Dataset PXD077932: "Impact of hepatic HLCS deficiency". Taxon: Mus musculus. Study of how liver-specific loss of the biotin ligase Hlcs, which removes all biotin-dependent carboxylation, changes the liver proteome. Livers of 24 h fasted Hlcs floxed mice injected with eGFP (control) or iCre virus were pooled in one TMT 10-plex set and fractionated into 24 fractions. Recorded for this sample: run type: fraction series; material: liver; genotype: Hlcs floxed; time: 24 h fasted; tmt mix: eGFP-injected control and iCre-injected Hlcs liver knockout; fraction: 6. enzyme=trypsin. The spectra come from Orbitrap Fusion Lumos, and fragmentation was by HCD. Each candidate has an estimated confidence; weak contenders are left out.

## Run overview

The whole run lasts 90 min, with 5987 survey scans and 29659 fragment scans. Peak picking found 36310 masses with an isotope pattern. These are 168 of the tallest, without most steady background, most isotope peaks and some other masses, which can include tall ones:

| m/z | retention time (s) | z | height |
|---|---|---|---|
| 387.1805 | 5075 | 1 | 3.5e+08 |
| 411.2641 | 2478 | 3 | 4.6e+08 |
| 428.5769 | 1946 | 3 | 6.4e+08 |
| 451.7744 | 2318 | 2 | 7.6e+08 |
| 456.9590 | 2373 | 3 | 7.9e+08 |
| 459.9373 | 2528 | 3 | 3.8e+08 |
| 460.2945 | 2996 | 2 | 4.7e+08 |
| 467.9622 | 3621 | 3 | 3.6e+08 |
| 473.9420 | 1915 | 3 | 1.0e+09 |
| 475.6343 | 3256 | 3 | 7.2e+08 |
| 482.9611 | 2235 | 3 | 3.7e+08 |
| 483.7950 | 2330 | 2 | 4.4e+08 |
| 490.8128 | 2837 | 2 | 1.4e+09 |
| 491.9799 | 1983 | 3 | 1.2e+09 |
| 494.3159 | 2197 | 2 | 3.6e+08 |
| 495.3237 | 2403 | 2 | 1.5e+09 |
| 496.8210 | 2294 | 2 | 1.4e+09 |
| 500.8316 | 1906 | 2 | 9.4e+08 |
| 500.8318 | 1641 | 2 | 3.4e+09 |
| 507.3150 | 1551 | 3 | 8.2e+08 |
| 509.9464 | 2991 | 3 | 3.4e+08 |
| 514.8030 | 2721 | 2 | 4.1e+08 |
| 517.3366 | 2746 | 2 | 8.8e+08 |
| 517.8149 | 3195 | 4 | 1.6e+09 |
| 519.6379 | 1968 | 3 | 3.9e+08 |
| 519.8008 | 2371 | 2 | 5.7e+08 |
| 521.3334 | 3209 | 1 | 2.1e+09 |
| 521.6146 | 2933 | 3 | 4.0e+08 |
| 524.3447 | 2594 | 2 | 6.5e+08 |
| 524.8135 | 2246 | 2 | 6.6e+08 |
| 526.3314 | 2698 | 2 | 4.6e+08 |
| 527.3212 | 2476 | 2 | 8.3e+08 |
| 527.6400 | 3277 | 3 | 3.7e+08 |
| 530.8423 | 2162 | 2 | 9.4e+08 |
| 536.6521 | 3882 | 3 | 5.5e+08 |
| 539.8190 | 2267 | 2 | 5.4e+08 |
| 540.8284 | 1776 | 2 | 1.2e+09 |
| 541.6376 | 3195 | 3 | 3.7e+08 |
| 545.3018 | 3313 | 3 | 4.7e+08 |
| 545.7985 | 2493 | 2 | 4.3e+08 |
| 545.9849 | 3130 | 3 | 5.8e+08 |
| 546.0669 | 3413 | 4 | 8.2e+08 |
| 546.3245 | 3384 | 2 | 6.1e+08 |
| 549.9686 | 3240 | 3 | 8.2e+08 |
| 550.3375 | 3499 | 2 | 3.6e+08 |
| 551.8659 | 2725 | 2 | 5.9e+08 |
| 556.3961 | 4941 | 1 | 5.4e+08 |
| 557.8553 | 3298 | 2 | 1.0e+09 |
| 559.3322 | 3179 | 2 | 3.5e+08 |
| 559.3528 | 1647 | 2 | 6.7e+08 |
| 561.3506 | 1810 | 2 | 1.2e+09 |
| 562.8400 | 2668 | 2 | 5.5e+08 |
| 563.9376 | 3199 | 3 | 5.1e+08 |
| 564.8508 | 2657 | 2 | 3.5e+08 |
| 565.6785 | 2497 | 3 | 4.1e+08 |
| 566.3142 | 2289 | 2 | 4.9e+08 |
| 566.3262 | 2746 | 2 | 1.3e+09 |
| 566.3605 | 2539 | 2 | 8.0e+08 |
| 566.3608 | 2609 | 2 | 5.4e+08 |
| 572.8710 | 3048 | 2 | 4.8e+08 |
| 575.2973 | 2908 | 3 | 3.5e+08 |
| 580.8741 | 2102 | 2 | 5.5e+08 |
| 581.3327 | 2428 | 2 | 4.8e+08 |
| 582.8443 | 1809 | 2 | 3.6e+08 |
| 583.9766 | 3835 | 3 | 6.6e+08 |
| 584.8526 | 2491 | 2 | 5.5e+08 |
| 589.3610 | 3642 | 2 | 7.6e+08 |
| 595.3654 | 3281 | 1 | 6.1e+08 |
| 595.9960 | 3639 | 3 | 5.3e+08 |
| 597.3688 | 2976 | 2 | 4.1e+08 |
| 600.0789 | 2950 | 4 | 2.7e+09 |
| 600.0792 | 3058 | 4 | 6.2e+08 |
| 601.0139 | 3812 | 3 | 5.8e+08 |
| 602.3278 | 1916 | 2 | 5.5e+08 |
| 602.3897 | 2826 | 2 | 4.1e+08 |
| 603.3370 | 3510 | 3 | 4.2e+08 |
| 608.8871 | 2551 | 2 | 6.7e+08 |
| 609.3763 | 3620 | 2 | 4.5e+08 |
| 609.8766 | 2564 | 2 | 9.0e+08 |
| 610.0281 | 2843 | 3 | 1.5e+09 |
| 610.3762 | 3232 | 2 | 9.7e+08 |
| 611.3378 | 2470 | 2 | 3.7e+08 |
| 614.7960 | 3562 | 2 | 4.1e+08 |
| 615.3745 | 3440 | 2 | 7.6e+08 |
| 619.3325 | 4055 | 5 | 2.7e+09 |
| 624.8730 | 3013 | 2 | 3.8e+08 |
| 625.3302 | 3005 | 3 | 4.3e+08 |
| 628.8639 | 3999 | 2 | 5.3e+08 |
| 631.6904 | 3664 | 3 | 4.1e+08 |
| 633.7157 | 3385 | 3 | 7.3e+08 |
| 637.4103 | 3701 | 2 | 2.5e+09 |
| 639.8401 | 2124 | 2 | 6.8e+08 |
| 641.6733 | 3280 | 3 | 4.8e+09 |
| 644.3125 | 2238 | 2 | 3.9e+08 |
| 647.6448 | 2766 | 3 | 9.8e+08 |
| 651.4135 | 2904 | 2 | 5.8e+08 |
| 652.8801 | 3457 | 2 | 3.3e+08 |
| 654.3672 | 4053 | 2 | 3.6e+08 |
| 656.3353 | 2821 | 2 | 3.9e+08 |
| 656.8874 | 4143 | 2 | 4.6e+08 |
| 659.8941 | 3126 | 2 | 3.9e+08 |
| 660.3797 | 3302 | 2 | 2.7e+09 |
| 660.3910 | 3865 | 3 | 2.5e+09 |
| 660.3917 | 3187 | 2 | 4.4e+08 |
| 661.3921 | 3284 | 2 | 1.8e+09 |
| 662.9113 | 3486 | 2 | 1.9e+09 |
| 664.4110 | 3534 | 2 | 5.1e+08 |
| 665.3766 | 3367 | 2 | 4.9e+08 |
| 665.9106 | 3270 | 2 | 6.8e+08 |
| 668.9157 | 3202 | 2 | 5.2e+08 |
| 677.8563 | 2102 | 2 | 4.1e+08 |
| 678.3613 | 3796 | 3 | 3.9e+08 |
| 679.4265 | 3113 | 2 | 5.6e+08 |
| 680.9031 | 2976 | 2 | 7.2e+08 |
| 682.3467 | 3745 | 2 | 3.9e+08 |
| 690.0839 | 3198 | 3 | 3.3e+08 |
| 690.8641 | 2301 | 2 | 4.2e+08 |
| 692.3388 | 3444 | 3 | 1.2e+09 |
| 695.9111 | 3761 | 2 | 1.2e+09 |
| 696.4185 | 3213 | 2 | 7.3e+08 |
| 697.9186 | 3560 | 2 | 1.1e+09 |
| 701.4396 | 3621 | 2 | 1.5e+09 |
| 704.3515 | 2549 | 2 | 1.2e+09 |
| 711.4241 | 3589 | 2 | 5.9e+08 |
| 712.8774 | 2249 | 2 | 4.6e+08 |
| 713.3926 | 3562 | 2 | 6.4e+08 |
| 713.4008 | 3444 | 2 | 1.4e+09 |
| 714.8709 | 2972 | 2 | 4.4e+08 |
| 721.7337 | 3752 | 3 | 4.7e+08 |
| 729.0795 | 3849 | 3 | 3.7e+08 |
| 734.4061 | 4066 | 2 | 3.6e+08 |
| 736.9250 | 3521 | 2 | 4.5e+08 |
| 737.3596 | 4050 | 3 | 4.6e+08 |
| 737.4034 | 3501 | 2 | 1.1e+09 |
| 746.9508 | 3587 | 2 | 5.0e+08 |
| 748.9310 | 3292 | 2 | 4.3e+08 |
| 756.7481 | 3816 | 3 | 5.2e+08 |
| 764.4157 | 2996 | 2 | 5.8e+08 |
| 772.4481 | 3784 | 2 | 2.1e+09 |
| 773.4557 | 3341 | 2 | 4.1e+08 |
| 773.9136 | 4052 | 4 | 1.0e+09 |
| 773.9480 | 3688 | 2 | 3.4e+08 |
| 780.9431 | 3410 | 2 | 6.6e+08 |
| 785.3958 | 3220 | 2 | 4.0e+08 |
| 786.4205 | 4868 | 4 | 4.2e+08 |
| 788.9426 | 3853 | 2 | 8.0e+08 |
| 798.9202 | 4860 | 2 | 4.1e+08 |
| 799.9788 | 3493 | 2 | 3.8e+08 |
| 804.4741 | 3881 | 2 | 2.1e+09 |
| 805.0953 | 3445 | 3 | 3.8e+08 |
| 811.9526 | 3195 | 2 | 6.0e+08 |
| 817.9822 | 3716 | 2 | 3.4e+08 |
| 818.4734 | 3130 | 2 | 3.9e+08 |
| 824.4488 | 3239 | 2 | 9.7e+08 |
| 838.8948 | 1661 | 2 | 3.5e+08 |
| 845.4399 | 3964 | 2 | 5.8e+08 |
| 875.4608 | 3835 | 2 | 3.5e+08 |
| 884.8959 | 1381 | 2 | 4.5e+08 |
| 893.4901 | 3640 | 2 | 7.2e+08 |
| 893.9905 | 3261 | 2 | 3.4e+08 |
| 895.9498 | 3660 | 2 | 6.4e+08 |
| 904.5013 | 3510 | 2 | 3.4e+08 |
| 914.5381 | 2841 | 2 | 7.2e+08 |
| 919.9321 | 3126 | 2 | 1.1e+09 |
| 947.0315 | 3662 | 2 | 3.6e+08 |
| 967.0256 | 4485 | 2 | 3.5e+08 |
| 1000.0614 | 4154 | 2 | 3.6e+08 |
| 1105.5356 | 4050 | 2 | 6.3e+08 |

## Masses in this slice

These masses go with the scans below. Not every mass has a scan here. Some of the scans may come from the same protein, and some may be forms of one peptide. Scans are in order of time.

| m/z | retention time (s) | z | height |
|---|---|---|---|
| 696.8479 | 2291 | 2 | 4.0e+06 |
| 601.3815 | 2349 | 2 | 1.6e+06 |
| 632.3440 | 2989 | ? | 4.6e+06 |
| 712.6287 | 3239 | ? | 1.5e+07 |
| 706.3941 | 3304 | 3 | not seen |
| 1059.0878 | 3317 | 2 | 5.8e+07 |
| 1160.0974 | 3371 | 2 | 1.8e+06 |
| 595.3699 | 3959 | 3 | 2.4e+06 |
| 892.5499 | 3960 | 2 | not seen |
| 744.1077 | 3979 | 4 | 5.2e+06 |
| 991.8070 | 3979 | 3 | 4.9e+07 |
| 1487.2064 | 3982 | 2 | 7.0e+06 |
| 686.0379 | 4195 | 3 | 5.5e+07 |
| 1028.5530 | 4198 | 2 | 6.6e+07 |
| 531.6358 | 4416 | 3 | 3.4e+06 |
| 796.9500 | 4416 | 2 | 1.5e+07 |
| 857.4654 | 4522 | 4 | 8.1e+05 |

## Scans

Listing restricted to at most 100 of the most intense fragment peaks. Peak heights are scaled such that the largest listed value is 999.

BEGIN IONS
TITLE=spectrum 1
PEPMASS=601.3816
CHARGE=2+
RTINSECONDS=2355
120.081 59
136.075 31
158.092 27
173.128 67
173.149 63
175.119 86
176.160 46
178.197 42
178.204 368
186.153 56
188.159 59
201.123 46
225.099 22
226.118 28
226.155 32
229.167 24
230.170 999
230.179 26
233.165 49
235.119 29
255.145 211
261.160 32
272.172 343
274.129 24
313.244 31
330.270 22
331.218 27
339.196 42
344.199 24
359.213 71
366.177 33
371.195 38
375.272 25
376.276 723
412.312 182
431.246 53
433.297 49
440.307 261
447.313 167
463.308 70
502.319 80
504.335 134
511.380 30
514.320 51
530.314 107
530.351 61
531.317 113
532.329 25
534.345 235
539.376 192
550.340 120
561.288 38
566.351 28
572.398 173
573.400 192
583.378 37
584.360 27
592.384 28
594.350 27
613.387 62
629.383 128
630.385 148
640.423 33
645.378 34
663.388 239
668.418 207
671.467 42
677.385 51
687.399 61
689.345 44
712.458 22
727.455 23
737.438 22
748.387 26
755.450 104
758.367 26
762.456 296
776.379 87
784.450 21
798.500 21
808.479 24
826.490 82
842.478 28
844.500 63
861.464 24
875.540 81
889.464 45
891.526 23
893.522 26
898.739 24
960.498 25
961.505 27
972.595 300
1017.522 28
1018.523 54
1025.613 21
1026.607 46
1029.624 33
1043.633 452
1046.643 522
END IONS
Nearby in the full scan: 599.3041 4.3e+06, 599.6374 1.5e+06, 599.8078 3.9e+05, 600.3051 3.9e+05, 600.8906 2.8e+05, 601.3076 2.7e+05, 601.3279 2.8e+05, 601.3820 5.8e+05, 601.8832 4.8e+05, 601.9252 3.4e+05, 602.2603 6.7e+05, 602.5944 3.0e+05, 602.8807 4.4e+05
Suggested sequence: (tmt)-PIVESAK(tmt), probable, 85%; or another sequence or form, outside chance, 15%
Identified fragments: tag ion 230.170 | y1 376.276 | a2 412.312 | b2 440.307 | y2 447.313 | a3 511.380 | y3 534.345 | b3 539.376 | a4 640.423 | y4-H2O 645.378 | y4 663.388 | b4 668.418 | a5 727.455 | b5-H2O 737.438 | b5 755.450 | y5 762.456 | b6-H2O 808.479 | b6 826.490 | y6 875.540

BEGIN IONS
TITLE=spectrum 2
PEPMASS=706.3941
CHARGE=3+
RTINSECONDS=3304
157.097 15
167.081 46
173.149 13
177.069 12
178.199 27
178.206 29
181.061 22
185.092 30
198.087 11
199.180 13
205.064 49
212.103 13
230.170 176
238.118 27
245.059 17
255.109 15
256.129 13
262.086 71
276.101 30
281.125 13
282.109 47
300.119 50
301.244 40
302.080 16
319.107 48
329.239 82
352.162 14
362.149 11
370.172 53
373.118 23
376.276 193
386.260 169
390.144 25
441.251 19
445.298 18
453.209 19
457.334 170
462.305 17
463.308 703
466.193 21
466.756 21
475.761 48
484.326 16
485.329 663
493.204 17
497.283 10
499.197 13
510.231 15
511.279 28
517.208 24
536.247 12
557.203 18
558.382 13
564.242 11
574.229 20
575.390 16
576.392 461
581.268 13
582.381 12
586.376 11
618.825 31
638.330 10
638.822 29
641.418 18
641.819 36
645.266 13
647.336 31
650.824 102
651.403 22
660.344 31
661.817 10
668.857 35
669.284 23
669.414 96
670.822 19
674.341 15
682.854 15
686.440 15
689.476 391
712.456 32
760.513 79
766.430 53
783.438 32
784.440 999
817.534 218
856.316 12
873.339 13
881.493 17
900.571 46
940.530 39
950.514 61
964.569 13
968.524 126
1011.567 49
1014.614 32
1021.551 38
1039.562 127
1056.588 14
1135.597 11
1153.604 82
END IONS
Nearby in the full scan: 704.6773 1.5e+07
Suggested sequence: (tmt)-VGVPSDPSANM(ox)GALISK(tmt), secure, 99%
Protein: 2-aminomuconic semialdehyde dehydrogenase (Aldh8a1, Q8BH00)
Identified fragments: int(GV) 157.097 | int(PS-H2O) 167.081 | int(M(ox)G-CO) 177.069 | int(PS) 185.092 | int(M(ox)G) 205.064 | tag ion 230.170 | int(PSA-H2O) 238.118 | int(PSA) 256.129 | int(NM(ox)) 262.086 | int(M(ox)GA) 276.101 | int(PSD-H2O) 282.109 | int(PSD) 300.119 | a1 301.244 | int(NM(ox)G) 319.107 | b1 329.239 | int(PSAN) 370.172 | y1 376.276 | b2 386.260 | int(ANM(ox)G) 390.144 | y2-H2O 445.298 | a3 457.334 | y2 463.308 | b3 485.329 | int(PSANM(ox)) 517.208 | y3-H2O 558.382 | int(PSANM(ox)G) 574.229 | y3 576.392 | b4 582.381 | a5 641.418 | b5-H2O 651.403 | b5 669.414 | y4 689.476 | y5 760.513 | b6-H2O 766.430 | b6 784.440 | y6 817.534 | b7 881.493 | y7-CH4SO 900.571 | a8 940.530 | b8-H2O 950.514 | y7 964.569 | b8 968.524 | a9 1011.567 | y8-CH4SO 1014.614 | b9-H2O 1021.551 | b9 1039.562 | b10-H2O 1135.597 | b10 1153.604

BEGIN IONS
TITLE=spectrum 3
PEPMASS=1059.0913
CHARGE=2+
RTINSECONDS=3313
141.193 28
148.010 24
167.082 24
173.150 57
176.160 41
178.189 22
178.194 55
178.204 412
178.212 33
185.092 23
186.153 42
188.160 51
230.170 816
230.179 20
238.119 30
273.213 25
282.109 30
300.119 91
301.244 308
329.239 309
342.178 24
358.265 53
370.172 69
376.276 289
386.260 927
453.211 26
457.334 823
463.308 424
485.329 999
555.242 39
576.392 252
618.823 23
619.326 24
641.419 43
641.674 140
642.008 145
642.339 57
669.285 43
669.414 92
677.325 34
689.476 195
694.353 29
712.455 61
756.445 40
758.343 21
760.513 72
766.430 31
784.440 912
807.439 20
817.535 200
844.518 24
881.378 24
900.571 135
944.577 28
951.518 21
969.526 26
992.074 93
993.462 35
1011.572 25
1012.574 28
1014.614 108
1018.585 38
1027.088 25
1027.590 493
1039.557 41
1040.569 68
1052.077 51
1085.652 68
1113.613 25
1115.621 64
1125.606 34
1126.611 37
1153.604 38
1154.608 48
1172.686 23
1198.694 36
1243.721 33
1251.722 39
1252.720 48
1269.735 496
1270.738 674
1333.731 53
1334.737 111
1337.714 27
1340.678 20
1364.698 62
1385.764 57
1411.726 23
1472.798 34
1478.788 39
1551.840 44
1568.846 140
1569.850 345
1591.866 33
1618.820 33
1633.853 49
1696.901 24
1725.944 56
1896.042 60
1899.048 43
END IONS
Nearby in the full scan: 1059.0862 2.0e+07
The same neutral mass as scan 2, in a different charge state and at about the same time. The peaks in common include that scan's b9, b10, y1, y2, y3, y4, y5 and y6.
Suggested sequence: (tmt)-VGVPSDPSANM(ox)GALISK(tmt), secure, 99%
Protein: 2-aminomuconic semialdehyde dehydrogenase (Aldh8a1, Q8BH00)
Identified fragments: int(PS-H2O) 167.082 | int(PS) 185.092 | tag ion 230.170 | int(PSD-H2O) 282.109 | int(PSD) 300.119 | a1 301.244 | b1 329.239 | a2 358.265 | int(PSAN) 370.172 | y1 376.276 | b2 386.260 | a3 457.334 | y2 463.308 | b3 485.329 | int(PSDPSA) 555.242 | y3 576.392 | a5 641.419 | b5 669.414 | y4 689.476 | a6 756.445 | y5 760.513 | b6-H2O 766.430 | b6 784.440 | y6 817.535 | y7-CH4SO 900.571 | a9 1011.572 | a9 isotope 1012.574 | y8-CH4SO 1014.614 | parent-CH4SO^2+ 1027.088 | b9 1039.557 | y9-CH4SO 1085.652 | a10 1125.606 | a10 isotope 1126.611 | b10 1153.604 | b10 isotope 1154.608 | y10-CH4SO 1172.686 | y11-CH4SO 1269.735 | y11-CH4SO isotope 1270.738 | y11 1333.731 | b13-CH4SO 1364.698 | y14-CH4SO 1568.846

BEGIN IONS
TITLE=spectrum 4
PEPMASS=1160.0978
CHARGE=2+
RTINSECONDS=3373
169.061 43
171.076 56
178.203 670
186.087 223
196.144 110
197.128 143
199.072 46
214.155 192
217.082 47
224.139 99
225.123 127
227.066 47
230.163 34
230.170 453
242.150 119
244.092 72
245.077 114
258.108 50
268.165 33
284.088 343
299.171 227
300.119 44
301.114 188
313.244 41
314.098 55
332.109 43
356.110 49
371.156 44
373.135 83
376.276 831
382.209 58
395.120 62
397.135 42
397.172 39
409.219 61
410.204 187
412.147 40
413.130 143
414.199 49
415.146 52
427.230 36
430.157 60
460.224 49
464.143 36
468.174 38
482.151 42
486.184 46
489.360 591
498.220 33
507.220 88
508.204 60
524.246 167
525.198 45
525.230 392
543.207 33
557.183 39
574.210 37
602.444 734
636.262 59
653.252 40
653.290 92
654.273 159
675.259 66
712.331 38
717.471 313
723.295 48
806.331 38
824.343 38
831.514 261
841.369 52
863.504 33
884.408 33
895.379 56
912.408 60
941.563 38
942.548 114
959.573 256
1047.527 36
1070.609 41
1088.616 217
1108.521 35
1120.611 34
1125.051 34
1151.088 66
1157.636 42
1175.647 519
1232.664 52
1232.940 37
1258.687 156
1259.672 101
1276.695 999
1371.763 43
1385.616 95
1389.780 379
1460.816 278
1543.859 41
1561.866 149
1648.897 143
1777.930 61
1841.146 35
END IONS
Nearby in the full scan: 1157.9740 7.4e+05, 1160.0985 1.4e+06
Suggested sequence: QLGQDESTAITSEQNDILK(tmt), secure, 99%
Protein: Protein PRRC2C (Prrc2c, Q3TLH4)
Identified fragments: int(GQ) 186.087 | int(ES-H2O) 199.072 | a2 214.155 | int(ES) 217.082 | b2-H2O 224.139 | b2-NH3 225.123 | int(DE-H2O) 227.066 | tag ion 230.170 | b2 242.150 | int(QD) 244.092 | int(DE) 245.077 | int(EQ) 258.108 | b3 299.171 | int(GQD) 301.114 | int(DES-H2O) 314.098 | int(DES) 332.109 | int(QDE) 373.135 | y1 376.276 | b4-H2O 409.219 | b4-NH3 410.204 | int(LGQD) 414.199 | b4 427.230 | int(GQDE) 430.157 | y2 489.360 | b5-H2O 524.246 | b5-NH3 525.230 | y3 602.444 | b6-H2O 653.290 | b6-NH3 654.273 | y4 717.471 | y5 831.514 | b8-H2O 841.369 | b9-H2O 912.408 | y6-H2O 941.563 | y6-NH3 942.548 | y6 959.573 | y7-H2O 1070.609 | y7 1088.616 | parent-H2O^2+ 1151.088 | y8-H2O 1157.636 | y8 1175.647 | y9-H2O 1258.687 | y9-NH3 1259.672 | y9 1276.695 | y10-H2O 1371.763 | y10 1389.780 | y11 1460.816 | y12-H2O 1543.859 | y12 1561.866 | y13 1648.897 | y14 1777.930

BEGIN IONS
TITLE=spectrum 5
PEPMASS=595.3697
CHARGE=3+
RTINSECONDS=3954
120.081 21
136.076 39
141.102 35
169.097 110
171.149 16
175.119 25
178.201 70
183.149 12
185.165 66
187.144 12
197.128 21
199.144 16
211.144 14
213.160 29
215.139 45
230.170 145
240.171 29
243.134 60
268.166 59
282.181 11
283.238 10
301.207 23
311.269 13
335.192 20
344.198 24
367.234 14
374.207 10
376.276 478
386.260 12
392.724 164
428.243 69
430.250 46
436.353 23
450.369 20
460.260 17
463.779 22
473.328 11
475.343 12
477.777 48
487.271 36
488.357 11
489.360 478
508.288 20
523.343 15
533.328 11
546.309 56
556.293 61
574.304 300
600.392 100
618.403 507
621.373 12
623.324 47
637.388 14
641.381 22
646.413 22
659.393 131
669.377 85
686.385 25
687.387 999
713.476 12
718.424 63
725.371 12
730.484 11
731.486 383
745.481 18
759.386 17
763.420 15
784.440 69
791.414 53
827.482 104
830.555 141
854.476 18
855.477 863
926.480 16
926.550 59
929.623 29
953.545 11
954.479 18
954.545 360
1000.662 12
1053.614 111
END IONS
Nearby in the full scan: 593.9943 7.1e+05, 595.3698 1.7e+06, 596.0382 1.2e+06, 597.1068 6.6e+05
Suggested sequence: (tmt)-AEGSLPAVVIEIK(tmt), secure, 99%
Protein: Proton-coupled zinc antiporter SLC30A1 (Slc30a1, Q60738)
Identified fragments: int(PA-CO) 141.102 | int(PA) 169.097 | int(VV-CO) 171.149 | int(LP-CO) 183.149 | int(VI-CO) 185.165 | int(VV) 199.144 | int(LP) 211.144 | int(VI) 213.160 | int(IE-CO) 215.139 | tag ion 230.170 | int(IE) 243.134 | int(PAV) 268.166 | int(LPA) 282.181 | b1 301.207 | int(PAVV) 367.234 | y1 376.276 | b2 430.250 | b3 487.271 | y2 489.360 | a4 546.309 | b4-H2O 556.293 | b4 574.304 | y3-H2O 600.392 | y3 618.403 | a5 659.393 | b5-H2O 669.377 | b5 687.387 | y4-H2O 713.476 | y4 731.486 | b6 784.440 | a7 827.482 | y5 830.555 | b7 855.477 | a8 926.550 | y6 929.623 | b8 954.545 | y7 1000.662 | b9 1053.614

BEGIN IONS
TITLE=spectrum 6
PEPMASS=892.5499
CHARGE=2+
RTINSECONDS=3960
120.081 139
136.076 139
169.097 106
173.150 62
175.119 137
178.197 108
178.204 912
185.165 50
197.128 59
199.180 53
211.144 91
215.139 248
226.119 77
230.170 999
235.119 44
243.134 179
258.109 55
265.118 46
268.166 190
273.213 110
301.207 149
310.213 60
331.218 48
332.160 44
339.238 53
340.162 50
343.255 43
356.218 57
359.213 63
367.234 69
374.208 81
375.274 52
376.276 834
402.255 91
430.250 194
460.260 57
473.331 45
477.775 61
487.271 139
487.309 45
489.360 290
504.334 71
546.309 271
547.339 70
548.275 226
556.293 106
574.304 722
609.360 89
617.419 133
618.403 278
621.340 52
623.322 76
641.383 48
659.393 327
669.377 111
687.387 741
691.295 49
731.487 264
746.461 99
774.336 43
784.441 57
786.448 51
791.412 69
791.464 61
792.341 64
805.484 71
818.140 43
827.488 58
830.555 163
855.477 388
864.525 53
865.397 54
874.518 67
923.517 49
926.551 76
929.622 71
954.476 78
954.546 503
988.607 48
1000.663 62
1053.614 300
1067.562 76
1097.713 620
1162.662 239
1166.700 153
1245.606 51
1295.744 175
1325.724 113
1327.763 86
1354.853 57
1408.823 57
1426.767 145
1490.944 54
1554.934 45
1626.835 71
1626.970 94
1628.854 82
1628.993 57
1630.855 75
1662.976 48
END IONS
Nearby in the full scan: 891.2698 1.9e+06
The same neutral mass as scan 5, in a different charge state and at about the same time. The peaks in common include scan 5's b9, y1, y2, y3, y4, y5, y6 and y7.
Suggested sequence: (tmt)-AEGSLPAVVIEIK(tmt), secure, 99%
Protein: Proton-coupled zinc antiporter SLC30A1 (Slc30a1, Q60738)
Identified fragments: int(PA) 169.097 | int(LP) 211.144 | int(IE-CO) 215.139 | tag ion 230.170 | int(IE) 243.134 | int(PAV) 268.166 | a1 273.213 | b1 301.207 | int(IEI) 356.218 | int(PAVV) 367.234 | y1 376.276 | a2 402.255 | b2 430.250 | b3 487.271 | y2 489.360 | a4 546.309 | b4-H2O 556.293 | b4 574.304 | int(PAVVIE) 609.360 | y3 618.403 | a5 659.393 | b5-H2O 669.377 | b5 687.387 | y4 731.487 | b6 784.441 | a7 827.488 | y5 830.555 | b7 855.477 | a8 926.551 | y6 929.622 | b8 954.546 | y7 1000.663 | b9 1053.614 | y8 1097.713 | b10 1166.700 | b11 1295.744 | y11 1354.853 | b12 1408.823

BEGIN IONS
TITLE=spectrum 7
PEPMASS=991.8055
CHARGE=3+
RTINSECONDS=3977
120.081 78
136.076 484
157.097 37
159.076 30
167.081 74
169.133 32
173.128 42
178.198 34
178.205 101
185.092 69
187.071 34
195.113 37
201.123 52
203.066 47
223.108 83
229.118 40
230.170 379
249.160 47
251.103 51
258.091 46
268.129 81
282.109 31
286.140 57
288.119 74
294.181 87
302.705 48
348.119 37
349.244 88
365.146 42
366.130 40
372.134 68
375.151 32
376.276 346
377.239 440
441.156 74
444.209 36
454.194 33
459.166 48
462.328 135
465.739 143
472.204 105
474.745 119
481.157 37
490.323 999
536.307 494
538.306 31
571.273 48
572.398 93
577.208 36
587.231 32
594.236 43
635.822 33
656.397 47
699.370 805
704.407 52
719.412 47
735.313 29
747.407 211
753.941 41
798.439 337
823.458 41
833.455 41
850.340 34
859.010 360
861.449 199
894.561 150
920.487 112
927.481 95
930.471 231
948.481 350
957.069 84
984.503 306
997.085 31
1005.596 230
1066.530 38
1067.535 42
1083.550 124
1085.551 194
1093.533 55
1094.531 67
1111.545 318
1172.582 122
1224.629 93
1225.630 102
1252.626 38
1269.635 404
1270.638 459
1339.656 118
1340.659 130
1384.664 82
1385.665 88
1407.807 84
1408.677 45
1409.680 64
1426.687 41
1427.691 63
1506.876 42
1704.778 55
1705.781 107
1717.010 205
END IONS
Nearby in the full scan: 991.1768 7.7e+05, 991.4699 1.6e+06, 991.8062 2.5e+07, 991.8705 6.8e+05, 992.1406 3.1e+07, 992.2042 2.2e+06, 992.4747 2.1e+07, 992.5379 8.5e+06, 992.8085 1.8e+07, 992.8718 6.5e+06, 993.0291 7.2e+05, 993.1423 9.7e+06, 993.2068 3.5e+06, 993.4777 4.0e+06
Suggested sequence: (tmt)-FLPC(cam)NSYIDSYDPSTGEVYC(cam)K(tmt), secure, 99%
Protein: 2-aminomuconic semialdehyde dehydrogenase (Aldh8a1, Q8BH00)
Identified fragments: immonium F 120.081 | immonium Y 136.076 | int(PS-CO) 157.097 | int(TG) 159.076 | int(PS-H2O) 167.081 | int(PS) 185.092 | int(GE) 187.071 | int(ID-CO) 201.123 | int(DS) 203.066 | int(SY-CO) 223.108 | int(ID) 229.118 | tag ion 230.170 | int(SY) 251.103 | int(PC(cam)) 258.091 | int(PST-H2O) 268.129 | int(PST) 286.140 | int(TGE) 288.119 | int(DSY-H2O) 348.119 | a1 349.244 | int(NSY) 365.146 | int(DSY) 366.130 | int(PC(cam)N) 372.134 | int(STGE) 375.151 | y1 376.276 | b1 377.239 | int(PC(cam)NS) 459.166 | a2 462.328 | int(PSTGE) 472.204 | int(DSYD) 481.157 | b2 490.323 | y2 536.307 | int(PSTGEV) 571.273 | y3 699.370 | a4 719.412 | int(PC(cam)NSYI) 735.313 | b4 747.407 | y4 798.439 | a5 833.455 | b5 861.449 | a6 920.487 | y5 927.481 | b6-H2O 930.471 | b6 948.481 | y6 984.503 | y7-H2O 1067.535 | a7 1083.550 | y7 1085.551 | b7-H2O 1093.533 | b7-H2O isotope 1094.531 | b7 1111.545 | y8 1172.582 | b8 1224.629 | b8 isotope 1225.630 | y9 1269.635 | y9 isotope 1270.638 | b9 1339.656 | b9 isotope 1340.659 | y10 1384.664 | y10 isotope 1385.665 | b10-H2O 1408.677 | b10-H2O isotope 1409.680 | b10 1426.687 | b10 isotope 1427.691 | b12 1704.778 | b12 isotope 1705.781

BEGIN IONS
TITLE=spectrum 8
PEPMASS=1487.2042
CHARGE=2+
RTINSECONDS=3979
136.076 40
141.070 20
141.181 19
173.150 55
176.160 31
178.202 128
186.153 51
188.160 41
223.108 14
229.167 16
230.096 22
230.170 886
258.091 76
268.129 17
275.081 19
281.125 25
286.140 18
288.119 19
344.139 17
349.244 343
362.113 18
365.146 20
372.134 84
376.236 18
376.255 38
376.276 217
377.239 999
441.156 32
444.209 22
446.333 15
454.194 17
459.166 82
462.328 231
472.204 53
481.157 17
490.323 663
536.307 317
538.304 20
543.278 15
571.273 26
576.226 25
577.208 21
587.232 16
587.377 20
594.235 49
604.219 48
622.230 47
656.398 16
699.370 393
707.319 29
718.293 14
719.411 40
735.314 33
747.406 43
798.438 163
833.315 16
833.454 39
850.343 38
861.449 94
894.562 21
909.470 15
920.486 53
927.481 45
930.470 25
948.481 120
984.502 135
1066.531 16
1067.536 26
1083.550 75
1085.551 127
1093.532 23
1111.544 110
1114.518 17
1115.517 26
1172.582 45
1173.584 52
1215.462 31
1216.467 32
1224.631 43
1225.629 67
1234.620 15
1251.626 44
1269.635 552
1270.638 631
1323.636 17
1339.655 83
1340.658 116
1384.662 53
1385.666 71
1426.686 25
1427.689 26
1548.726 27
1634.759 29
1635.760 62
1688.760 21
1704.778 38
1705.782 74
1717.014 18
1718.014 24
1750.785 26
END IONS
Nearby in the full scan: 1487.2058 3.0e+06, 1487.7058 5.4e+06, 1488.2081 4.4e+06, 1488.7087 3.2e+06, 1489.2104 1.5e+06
The same neutral mass as scan 7, at another charge and at about the same time. The peaks in common include that scan's y3, y4, y5, y6, y7, y8, y9 and y10.
Suggested sequence: (tmt)-FLPC(cam)NSYIDSYDPSTGEVYC(cam)K(tmt), secure, 99%
Protein: 2-aminomuconic semialdehyde dehydrogenase (Aldh8a1, Q8BH00)
Identified fragments: immonium Y 136.076 | int(PC(cam)-CO) 230.096 | tag ion 230.170 | int(PC(cam)) 258.091 | int(PST-H2O) 268.129 | int(C(cam)N) 275.081 | int(PST) 286.140 | int(TGE) 288.119 | a1 349.244 | int(C(cam)NS) 362.113 | int(NSY) 365.146 | int(PC(cam)N) 372.134 | y1 376.276 | b1 377.239 | int(PC(cam)NS) 459.166 | a2 462.328 | int(PSTGE) 472.204 | int(DSYD) 481.157 | b2 490.323 | y2 536.307 | int(PSTGEV) 571.273 | b3 587.377 | int(PC(cam)NSY) 622.230 | y3 699.370 | a4 719.411 | int(PC(cam)NSYI) 735.314 | b4 747.406 | y4 798.438 | a5 833.454 | b5 861.449 | y5-H2O 909.470 | a6 920.486 | y5 927.481 | b6-H2O 930.470 | b6 948.481 | y6 984.502 | y7-H2O 1067.536 | a7 1083.550 | y7 1085.551 | b7-H2O 1093.532 | b7 1111.544 | y8 1172.582 | y8 isotope 1173.584 | b8 1224.631 | y9-H2O 1251.626 | y9 1269.635 | y9 isotope 1270.638 | b9 1339.655 | b9 isotope 1340.658 | y10 1384.662 | y10 isotope 1385.666 | b10 1426.686 | b10 isotope 1427.689 | y12 1634.759 | b12 1704.778 | b12 isotope 1705.782

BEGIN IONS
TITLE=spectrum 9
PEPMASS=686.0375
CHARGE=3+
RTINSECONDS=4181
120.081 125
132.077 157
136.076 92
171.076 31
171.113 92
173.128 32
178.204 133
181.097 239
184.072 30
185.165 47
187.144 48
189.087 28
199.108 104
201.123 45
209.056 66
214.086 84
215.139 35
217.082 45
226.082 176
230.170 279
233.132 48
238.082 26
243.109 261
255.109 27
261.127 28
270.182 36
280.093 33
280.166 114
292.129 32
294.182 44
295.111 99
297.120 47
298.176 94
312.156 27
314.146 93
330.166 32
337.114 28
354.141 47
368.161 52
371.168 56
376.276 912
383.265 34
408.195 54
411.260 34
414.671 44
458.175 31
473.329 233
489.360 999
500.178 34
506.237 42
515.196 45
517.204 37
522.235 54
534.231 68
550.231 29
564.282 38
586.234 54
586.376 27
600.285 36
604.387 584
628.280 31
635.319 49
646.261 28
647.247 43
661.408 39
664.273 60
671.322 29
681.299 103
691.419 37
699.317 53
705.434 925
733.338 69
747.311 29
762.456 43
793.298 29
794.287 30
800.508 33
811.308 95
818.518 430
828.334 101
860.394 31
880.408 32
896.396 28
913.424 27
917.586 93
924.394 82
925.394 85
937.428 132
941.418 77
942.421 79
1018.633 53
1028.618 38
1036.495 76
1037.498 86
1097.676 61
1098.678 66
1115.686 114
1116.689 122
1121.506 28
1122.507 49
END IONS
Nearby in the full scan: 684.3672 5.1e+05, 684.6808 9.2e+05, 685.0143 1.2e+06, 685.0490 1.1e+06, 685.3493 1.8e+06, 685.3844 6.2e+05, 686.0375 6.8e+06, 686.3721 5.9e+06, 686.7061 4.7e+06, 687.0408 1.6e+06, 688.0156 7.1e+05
Suggested sequence: NQAGYFM(ox)LPTVITDIK(tmt), secure, 99%
Protein: 2-aminomuconic semialdehyde dehydrogenase (Aldh8a1, Q8BH00)
Identified fragments: immonium F 120.081 | immonium Y 136.076 | int(PT-CO) 171.113 | int(TV-CO) 173.128 | int(PT-H2O) 181.097 | int(IT-CO) 187.144 | int(TD-CO) 189.087 | int(PT) 199.108 | int(TV) 201.123 | int(IT) 215.139 | int(TD) 217.082 | b2-NH3 226.082 | tag ion 230.170 | int(M(ox)L-CO) 233.132 | b2 243.109 | int(M(ox)L) 261.127 | int(PTV-H2O) 280.166 | int(AGY) 292.129 | y3-NH3^2+ 294.182 | int(FM(ox)) 295.111 | b3-NH3 297.120 | int(PTV) 298.176 | int(ITD-H2O) 312.156 | b3 314.146 | int(ITD) 330.166 | b4-NH3 354.141 | int(GYF) 368.161 | b4 371.168 | y1 376.276 | int(FM(ox)L) 408.195 | int(LPTV) 411.260 | int(YFM(ox)) 458.175 | y2 489.360 | a5 506.237 | int(GYFM(ox)) 515.196 | b5-NH3 517.204 | b5 534.231 | y3-H2O 586.376 | y3 604.387 | b6-NH3 664.273 | b6 681.299 | y4 705.434 | y5-H2O 800.508 | b7-NH3 811.308 | y5 818.518 | b7 828.334 | a8 913.424 | y6 917.586 | b8-NH3 924.394 | b8-NH3 isotope 925.394 | b8 941.418 | b8 isotope 942.421 | y7 1018.633 | y8-H2O 1097.676 | y8-H2O isotope 1098.678 | y8 1115.686 | y8 isotope 1116.689 | b10-H2O 1121.506

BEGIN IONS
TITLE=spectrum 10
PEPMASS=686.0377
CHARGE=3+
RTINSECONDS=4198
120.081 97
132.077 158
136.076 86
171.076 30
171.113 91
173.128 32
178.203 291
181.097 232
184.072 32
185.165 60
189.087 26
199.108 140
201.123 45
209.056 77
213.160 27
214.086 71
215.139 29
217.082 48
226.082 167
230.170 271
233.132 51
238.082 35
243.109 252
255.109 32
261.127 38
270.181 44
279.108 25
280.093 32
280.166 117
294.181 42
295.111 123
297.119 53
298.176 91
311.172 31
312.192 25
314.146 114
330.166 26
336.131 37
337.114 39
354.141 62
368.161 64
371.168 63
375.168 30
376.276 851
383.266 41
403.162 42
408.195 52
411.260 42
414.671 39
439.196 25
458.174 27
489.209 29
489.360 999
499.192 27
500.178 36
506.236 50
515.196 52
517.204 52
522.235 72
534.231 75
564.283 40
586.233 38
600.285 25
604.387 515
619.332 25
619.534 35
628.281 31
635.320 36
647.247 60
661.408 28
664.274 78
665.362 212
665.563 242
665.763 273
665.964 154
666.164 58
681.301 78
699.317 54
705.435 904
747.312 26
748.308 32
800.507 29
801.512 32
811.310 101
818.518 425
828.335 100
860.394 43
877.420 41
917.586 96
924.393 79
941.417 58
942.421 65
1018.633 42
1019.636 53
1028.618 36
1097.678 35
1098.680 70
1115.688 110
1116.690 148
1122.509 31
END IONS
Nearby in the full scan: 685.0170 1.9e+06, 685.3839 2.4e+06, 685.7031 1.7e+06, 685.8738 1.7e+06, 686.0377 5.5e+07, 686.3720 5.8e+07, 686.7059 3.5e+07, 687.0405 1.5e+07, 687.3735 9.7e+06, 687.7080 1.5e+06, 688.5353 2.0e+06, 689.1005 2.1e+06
The same precursor as scan 9 and at about the same time. Recurring here: that scan's y1, y2, y3, y4, y5, y6, y7 and y8.
Suggested sequence: NQAGYFM(ox)LPTVITDIK(tmt), secure, 99%
Protein: 2-aminomuconic semialdehyde dehydrogenase (Aldh8a1, Q8BH00)
Identified fragments: immonium F 120.081 | immonium Y 136.076 | int(PT-CO) 171.113 | int(TV-CO) 173.128 | int(PT-H2O) 181.097 | int(VI-CO) 185.165 | int(TD-CO) 189.087 | int(PT) 199.108 | int(TV) 201.123 | int(VI) 213.160 | int(IT) 215.139 | int(TD) 217.082 | b2-NH3 226.082 | tag ion 230.170 | int(M(ox)L-CO) 233.132 | b2 243.109 | int(M(ox)L) 261.127 | int(PTV-H2O) 280.166 | y3-NH3^2+ 294.181 | int(FM(ox)) 295.111 | b3-NH3 297.119 | int(PTV) 298.176 | int(LPT) 312.192 | b3 314.146 | int(ITD) 330.166 | b4-NH3 354.141 | int(GYF) 368.161 | b4 371.168 | y1 376.276 | int(FM(ox)L) 408.195 | int(LPTV) 411.260 | int(AGYF) 439.196 | int(YFM(ox)) 458.174 | y2 489.360 | a5 506.236 | int(GYFM(ox)) 515.196 | b5-NH3 517.204 | b5 534.231 | y3 604.387 | b6-NH3 664.274 | b6 681.301 | y4 705.435 | y5-H2O 800.507 | b7-NH3 811.310 | y5 818.518 | b7 828.335 | b8-CH4SO 877.420 | y6 917.586 | b8-NH3 924.393 | b8 941.417 | b8 isotope 942.421 | y7 1018.633 | y7 isotope 1019.636 | y8-H2O 1097.678 | y8 1115.688 | y8 isotope 1116.690

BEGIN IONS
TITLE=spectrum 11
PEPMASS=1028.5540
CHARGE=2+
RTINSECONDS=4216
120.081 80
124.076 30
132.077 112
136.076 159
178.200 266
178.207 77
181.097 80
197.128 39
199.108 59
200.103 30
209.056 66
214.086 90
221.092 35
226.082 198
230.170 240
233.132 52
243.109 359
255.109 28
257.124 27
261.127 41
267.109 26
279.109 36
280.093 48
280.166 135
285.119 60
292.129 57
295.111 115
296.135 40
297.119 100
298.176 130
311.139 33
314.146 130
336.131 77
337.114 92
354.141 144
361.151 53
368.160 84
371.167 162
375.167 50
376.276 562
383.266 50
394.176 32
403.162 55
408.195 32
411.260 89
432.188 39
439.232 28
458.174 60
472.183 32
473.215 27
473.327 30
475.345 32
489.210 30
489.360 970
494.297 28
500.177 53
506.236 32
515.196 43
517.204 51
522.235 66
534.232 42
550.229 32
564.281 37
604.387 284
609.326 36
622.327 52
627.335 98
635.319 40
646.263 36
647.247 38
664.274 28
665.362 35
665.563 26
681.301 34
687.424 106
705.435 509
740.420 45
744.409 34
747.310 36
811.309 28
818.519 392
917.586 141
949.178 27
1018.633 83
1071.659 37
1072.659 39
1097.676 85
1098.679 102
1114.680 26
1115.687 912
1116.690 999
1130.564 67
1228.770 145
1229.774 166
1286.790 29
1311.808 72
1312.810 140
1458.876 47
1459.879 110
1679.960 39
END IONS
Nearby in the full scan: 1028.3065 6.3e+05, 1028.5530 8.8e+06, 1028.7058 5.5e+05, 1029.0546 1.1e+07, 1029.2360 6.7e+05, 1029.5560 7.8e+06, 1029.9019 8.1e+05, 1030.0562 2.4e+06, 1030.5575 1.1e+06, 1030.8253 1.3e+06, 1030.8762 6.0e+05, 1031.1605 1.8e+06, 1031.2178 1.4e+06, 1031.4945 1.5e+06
Same neutral mass as scan 10, in a different charge state and at about the same time. Shared peaks include that scan's y1, y2, y3, y4, y5, y6, y7 and y8.
Suggested sequence: NQAGYFM(ox)LPTVITDIK(tmt), secure, 99%
Protein: 2-aminomuconic semialdehyde dehydrogenase (Aldh8a1, Q8BH00)
Identified fragments: immonium F 120.081 | immonium Y 136.076 | int(PT-H2O) 181.097 | int(PT) 199.108 | int(QA) 200.103 | int(GY) 221.092 | b2-NH3 226.082 | tag ion 230.170 | int(M(ox)L-CO) 233.132 | b2 243.109 | int(QAG) 257.124 | int(M(ox)L) 261.127 | int(PTV-H2O) 280.166 | int(AGY) 292.129 | int(FM(ox)) 295.111 | b3-H2O 296.135 | b3-NH3 297.119 | int(PTV) 298.176 | int(YF) 311.139 | b3 314.146 | b4-NH3 354.141 | int(GYF) 368.160 | b4 371.167 | y1 376.276 | int(FM(ox)L) 408.195 | int(LPTV) 411.260 | int(YFM(ox)) 458.174 | y2 489.360 | a5 506.236 | int(GYFM(ox)) 515.196 | b5-NH3 517.204 | b5 534.232 | y3 604.387 | int(PTVITD) 627.335 | b6-NH3 664.274 | b6 681.301 | y4-H2O 687.424 | y4 705.435 | b7-NH3 811.309 | y5 818.519 | y6 917.586 | y7 1018.633 | y8-H2O 1097.676 | y8-H2O isotope 1098.679 | y8 1115.687 | y8 isotope 1116.690 | y9 1228.770 | y9 isotope 1229.774 | y10-CH4SO 1311.808 | y11-CH4SO 1458.876

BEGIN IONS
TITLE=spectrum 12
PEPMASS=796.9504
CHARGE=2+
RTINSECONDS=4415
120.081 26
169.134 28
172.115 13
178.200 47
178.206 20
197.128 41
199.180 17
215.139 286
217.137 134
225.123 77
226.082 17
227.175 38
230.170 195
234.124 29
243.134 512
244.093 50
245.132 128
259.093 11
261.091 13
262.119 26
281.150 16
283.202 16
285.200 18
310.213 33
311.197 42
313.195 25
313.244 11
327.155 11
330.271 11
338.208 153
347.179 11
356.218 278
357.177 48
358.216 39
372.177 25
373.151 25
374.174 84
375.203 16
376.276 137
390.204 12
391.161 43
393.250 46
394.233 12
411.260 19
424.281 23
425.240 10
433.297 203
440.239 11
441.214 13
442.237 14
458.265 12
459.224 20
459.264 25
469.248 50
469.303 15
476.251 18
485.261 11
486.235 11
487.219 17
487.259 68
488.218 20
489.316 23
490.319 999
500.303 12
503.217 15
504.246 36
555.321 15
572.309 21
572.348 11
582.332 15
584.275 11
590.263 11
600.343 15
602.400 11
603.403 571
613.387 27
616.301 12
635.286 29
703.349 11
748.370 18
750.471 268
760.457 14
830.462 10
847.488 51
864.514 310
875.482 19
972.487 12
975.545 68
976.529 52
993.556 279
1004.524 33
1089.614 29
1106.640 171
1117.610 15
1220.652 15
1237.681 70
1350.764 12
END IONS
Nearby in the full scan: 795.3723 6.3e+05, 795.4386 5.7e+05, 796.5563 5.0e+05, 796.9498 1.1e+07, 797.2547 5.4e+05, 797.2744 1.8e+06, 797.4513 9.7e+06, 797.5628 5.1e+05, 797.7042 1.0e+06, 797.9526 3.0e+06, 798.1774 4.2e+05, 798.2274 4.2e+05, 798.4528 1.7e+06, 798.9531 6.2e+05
Suggested sequence: ELLMLENFIGGK(tmt), secure, 99%
Protein: 2-aminomuconic semialdehyde dehydrogenase (Aldh8a1, Q8BH00)
Identified fragments: immonium F 120.081 | int(LL-CO) 199.180 | a2 215.139 | int(LM-CO) 217.137 | b2-H2O 225.123 | int(EN-H2O) 226.082 | int(LL) 227.175 | tag ion 230.170 | int(NF-CO) 234.124 | b2 243.134 | int(EN) 244.093 | int(LM) 245.132 | int(NF) 262.119 | b3-H2O 338.208 | b3 356.218 | int(LEN) 357.177 | int(LLM) 358.216 | int(ENF-H2O) 373.151 | int(MLE) 374.174 | int(NFI) 375.203 | y1 376.276 | int(ENF) 391.161 | y2 433.297 | a4 459.264 | b4-H2O 469.248 | b4 487.259 | int(MLEN) 488.218 | y3 490.319 | int(LENF) 504.246 | a5 572.348 | b5-H2O 582.332 | b5 600.343 | y4 603.403 | y5 750.471 | y6-NH3 847.488 | y6 864.514 | b8-H2O 972.487 | y7-H2O 975.545 | y7-NH3 976.529 | y7 993.556 | y8-NH3 1089.614 | y8 1106.640 | y9-NH3 1220.652 | y9 1237.681 | y10 1350.764

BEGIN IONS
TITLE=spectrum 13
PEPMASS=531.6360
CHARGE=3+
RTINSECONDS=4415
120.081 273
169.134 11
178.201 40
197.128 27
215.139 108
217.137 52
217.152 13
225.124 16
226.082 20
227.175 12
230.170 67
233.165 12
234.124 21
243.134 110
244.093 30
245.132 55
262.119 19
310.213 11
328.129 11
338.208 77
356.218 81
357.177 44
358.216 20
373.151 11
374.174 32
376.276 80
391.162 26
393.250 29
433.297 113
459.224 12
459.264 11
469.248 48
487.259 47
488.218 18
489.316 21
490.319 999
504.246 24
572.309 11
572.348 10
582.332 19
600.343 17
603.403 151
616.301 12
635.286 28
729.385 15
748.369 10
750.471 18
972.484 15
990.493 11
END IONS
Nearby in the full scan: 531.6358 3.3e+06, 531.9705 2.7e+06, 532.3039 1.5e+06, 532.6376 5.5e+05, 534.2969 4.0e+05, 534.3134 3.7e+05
Same neutral mass as scan 12, in a different charge state and at about the same time. Recurring here: scan 12's b3, b4, b5, y1, y2, y3, y4 and y5.
Suggested sequence: ELLMLENFIGGK(tmt), secure, 99%
Protein: 2-aminomuconic semialdehyde dehydrogenase (Aldh8a1, Q8BH00)
Identified fragments: immonium F 120.081 | a2 215.139 | int(LM-CO) 217.137 | y2^2+ 217.152 | b2-H2O 225.124 | int(EN-H2O) 226.082 | int(LL) 227.175 | tag ion 230.170 | int(NF-CO) 234.124 | b2 243.134 | int(EN) 244.093 | int(LM) 245.132 | int(NF) 262.119 | b3-H2O 338.208 | b3 356.218 | int(LEN) 357.177 | int(LLM) 358.216 | int(ENF-H2O) 373.151 | int(MLE) 374.174 | y1 376.276 | int(ENF) 391.162 | y2 433.297 | a4 459.264 | b4-H2O 469.248 | b4 487.259 | int(MLEN) 488.218 | y3 490.319 | int(LENF) 504.246 | a5 572.348 | b5-H2O 582.332 | b5 600.343 | y4 603.403 | b6 729.385 | y5 750.471 | b8-H2O 972.484 | b8 990.493

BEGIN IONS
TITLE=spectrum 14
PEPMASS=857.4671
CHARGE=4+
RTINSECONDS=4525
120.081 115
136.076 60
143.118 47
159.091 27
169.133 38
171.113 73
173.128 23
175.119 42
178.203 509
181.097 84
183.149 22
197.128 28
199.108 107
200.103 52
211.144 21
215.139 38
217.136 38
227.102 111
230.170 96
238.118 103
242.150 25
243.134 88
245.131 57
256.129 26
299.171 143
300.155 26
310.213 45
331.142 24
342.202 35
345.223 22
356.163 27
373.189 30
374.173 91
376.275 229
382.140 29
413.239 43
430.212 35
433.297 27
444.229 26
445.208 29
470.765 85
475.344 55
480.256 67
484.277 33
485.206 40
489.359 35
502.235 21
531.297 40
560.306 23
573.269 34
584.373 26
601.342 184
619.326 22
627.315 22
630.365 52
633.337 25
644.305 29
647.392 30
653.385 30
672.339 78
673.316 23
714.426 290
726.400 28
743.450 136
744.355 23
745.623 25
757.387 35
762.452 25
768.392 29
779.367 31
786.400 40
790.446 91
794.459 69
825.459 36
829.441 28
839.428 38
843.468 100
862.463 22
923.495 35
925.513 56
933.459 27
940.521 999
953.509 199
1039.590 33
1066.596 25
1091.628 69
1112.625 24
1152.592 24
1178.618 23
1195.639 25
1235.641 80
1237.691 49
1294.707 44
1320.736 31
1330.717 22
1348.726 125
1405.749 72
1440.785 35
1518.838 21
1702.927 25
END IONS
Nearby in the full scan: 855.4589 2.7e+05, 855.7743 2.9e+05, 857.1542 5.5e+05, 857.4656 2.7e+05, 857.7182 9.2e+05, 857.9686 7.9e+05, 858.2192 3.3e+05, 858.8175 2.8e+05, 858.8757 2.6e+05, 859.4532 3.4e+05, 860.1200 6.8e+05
Suggested sequence: VAQMLEIPVLLTEHYPQGLGPTVPELGAQGLR, probable, 90%
Protein: Isochorismatase domain-containing protein 2B (Isoc2b, Q9DCC7)
Identified fragments: immonium Y 136.076 | a2 143.118 | b2 171.113 | y1 175.119 | int(GPT-H2O) 238.118 | int(LGA) 242.150 | int(GPT) 256.129 | b3 299.171 | int(ELG) 300.155 | int(IPV) 310.213 | int(AQM) 331.142 | y3 345.223 | int(MLE-H2O) 356.163 | int(QML) 373.189 | int(MLE) 374.173 | b4 430.212 | int(AQML) 444.229 | y9^2+ 470.765 | int(QMLE) 502.235 | y6 601.342 | int(PVLLTE) 653.385 | b6 672.339 | y7 714.426 | b7-NH3 768.392 | y8-H2O 825.459 | y8 843.468 | y9-NH3 923.495 | y9 940.521 | y10 1039.590 | y12 1237.691 | y13 1294.707

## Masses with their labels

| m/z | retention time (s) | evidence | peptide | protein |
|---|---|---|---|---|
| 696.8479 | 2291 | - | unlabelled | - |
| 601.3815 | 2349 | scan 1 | (tmt)-PIVESAK(tmt) | - |
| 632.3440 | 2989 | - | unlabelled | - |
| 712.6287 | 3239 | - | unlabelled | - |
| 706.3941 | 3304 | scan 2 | (tmt)-VGVPSDPSANM(ox)GALISK(tmt) | Aldh8a1 |
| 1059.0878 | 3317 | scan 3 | (tmt)-VGVPSDPSANM(ox)GALISK(tmt) | Aldh8a1 |
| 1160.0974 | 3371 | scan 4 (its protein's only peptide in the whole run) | QLGQDESTAITSEQNDILK(tmt) | Prrc2c (rests on one peptide) |
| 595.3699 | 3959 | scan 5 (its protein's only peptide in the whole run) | (tmt)-AEGSLPAVVIEIK(tmt) | Slc30a1 (rests on one peptide) |
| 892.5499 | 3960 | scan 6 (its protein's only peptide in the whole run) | (tmt)-AEGSLPAVVIEIK(tmt) | Slc30a1 (rests on one peptide) |
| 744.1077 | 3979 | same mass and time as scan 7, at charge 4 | (tmt)-FLPC(cam)NSYIDSYDPSTGEVYC(cam)K(tmt) | Aldh8a1 |
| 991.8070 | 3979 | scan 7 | (tmt)-FLPC(cam)NSYIDSYDPSTGEVYC(cam)K(tmt) | Aldh8a1 |
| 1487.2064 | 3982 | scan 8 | (tmt)-FLPC(cam)NSYIDSYDPSTGEVYC(cam)K(tmt) | Aldh8a1 |
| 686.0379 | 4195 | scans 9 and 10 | NQAGYFM(ox)LPTVITDIK(tmt) | Aldh8a1 |
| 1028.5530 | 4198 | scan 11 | NQAGYFM(ox)LPTVITDIK(tmt) | Aldh8a1 |
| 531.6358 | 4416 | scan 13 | ELLMLENFIGGK(tmt) | Aldh8a1 |
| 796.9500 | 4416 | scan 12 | ELLMLENFIGGK(tmt) | Aldh8a1 |
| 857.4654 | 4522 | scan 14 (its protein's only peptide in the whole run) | VAQMLEIPVLLTEHYPQGLGPTVPELGAQGLR | Isoc2b (rests on one peptide) |

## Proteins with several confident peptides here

- Scans 2, 3, 7, 8, 9, 10, 11, 12 and 13: 4 peptides of 2-aminomuconic semialdehyde dehydrogenase (Aldh8a1, Q8BH00). These scans cover residues 6-38, 316-332 and 367-382 of its 487 residues.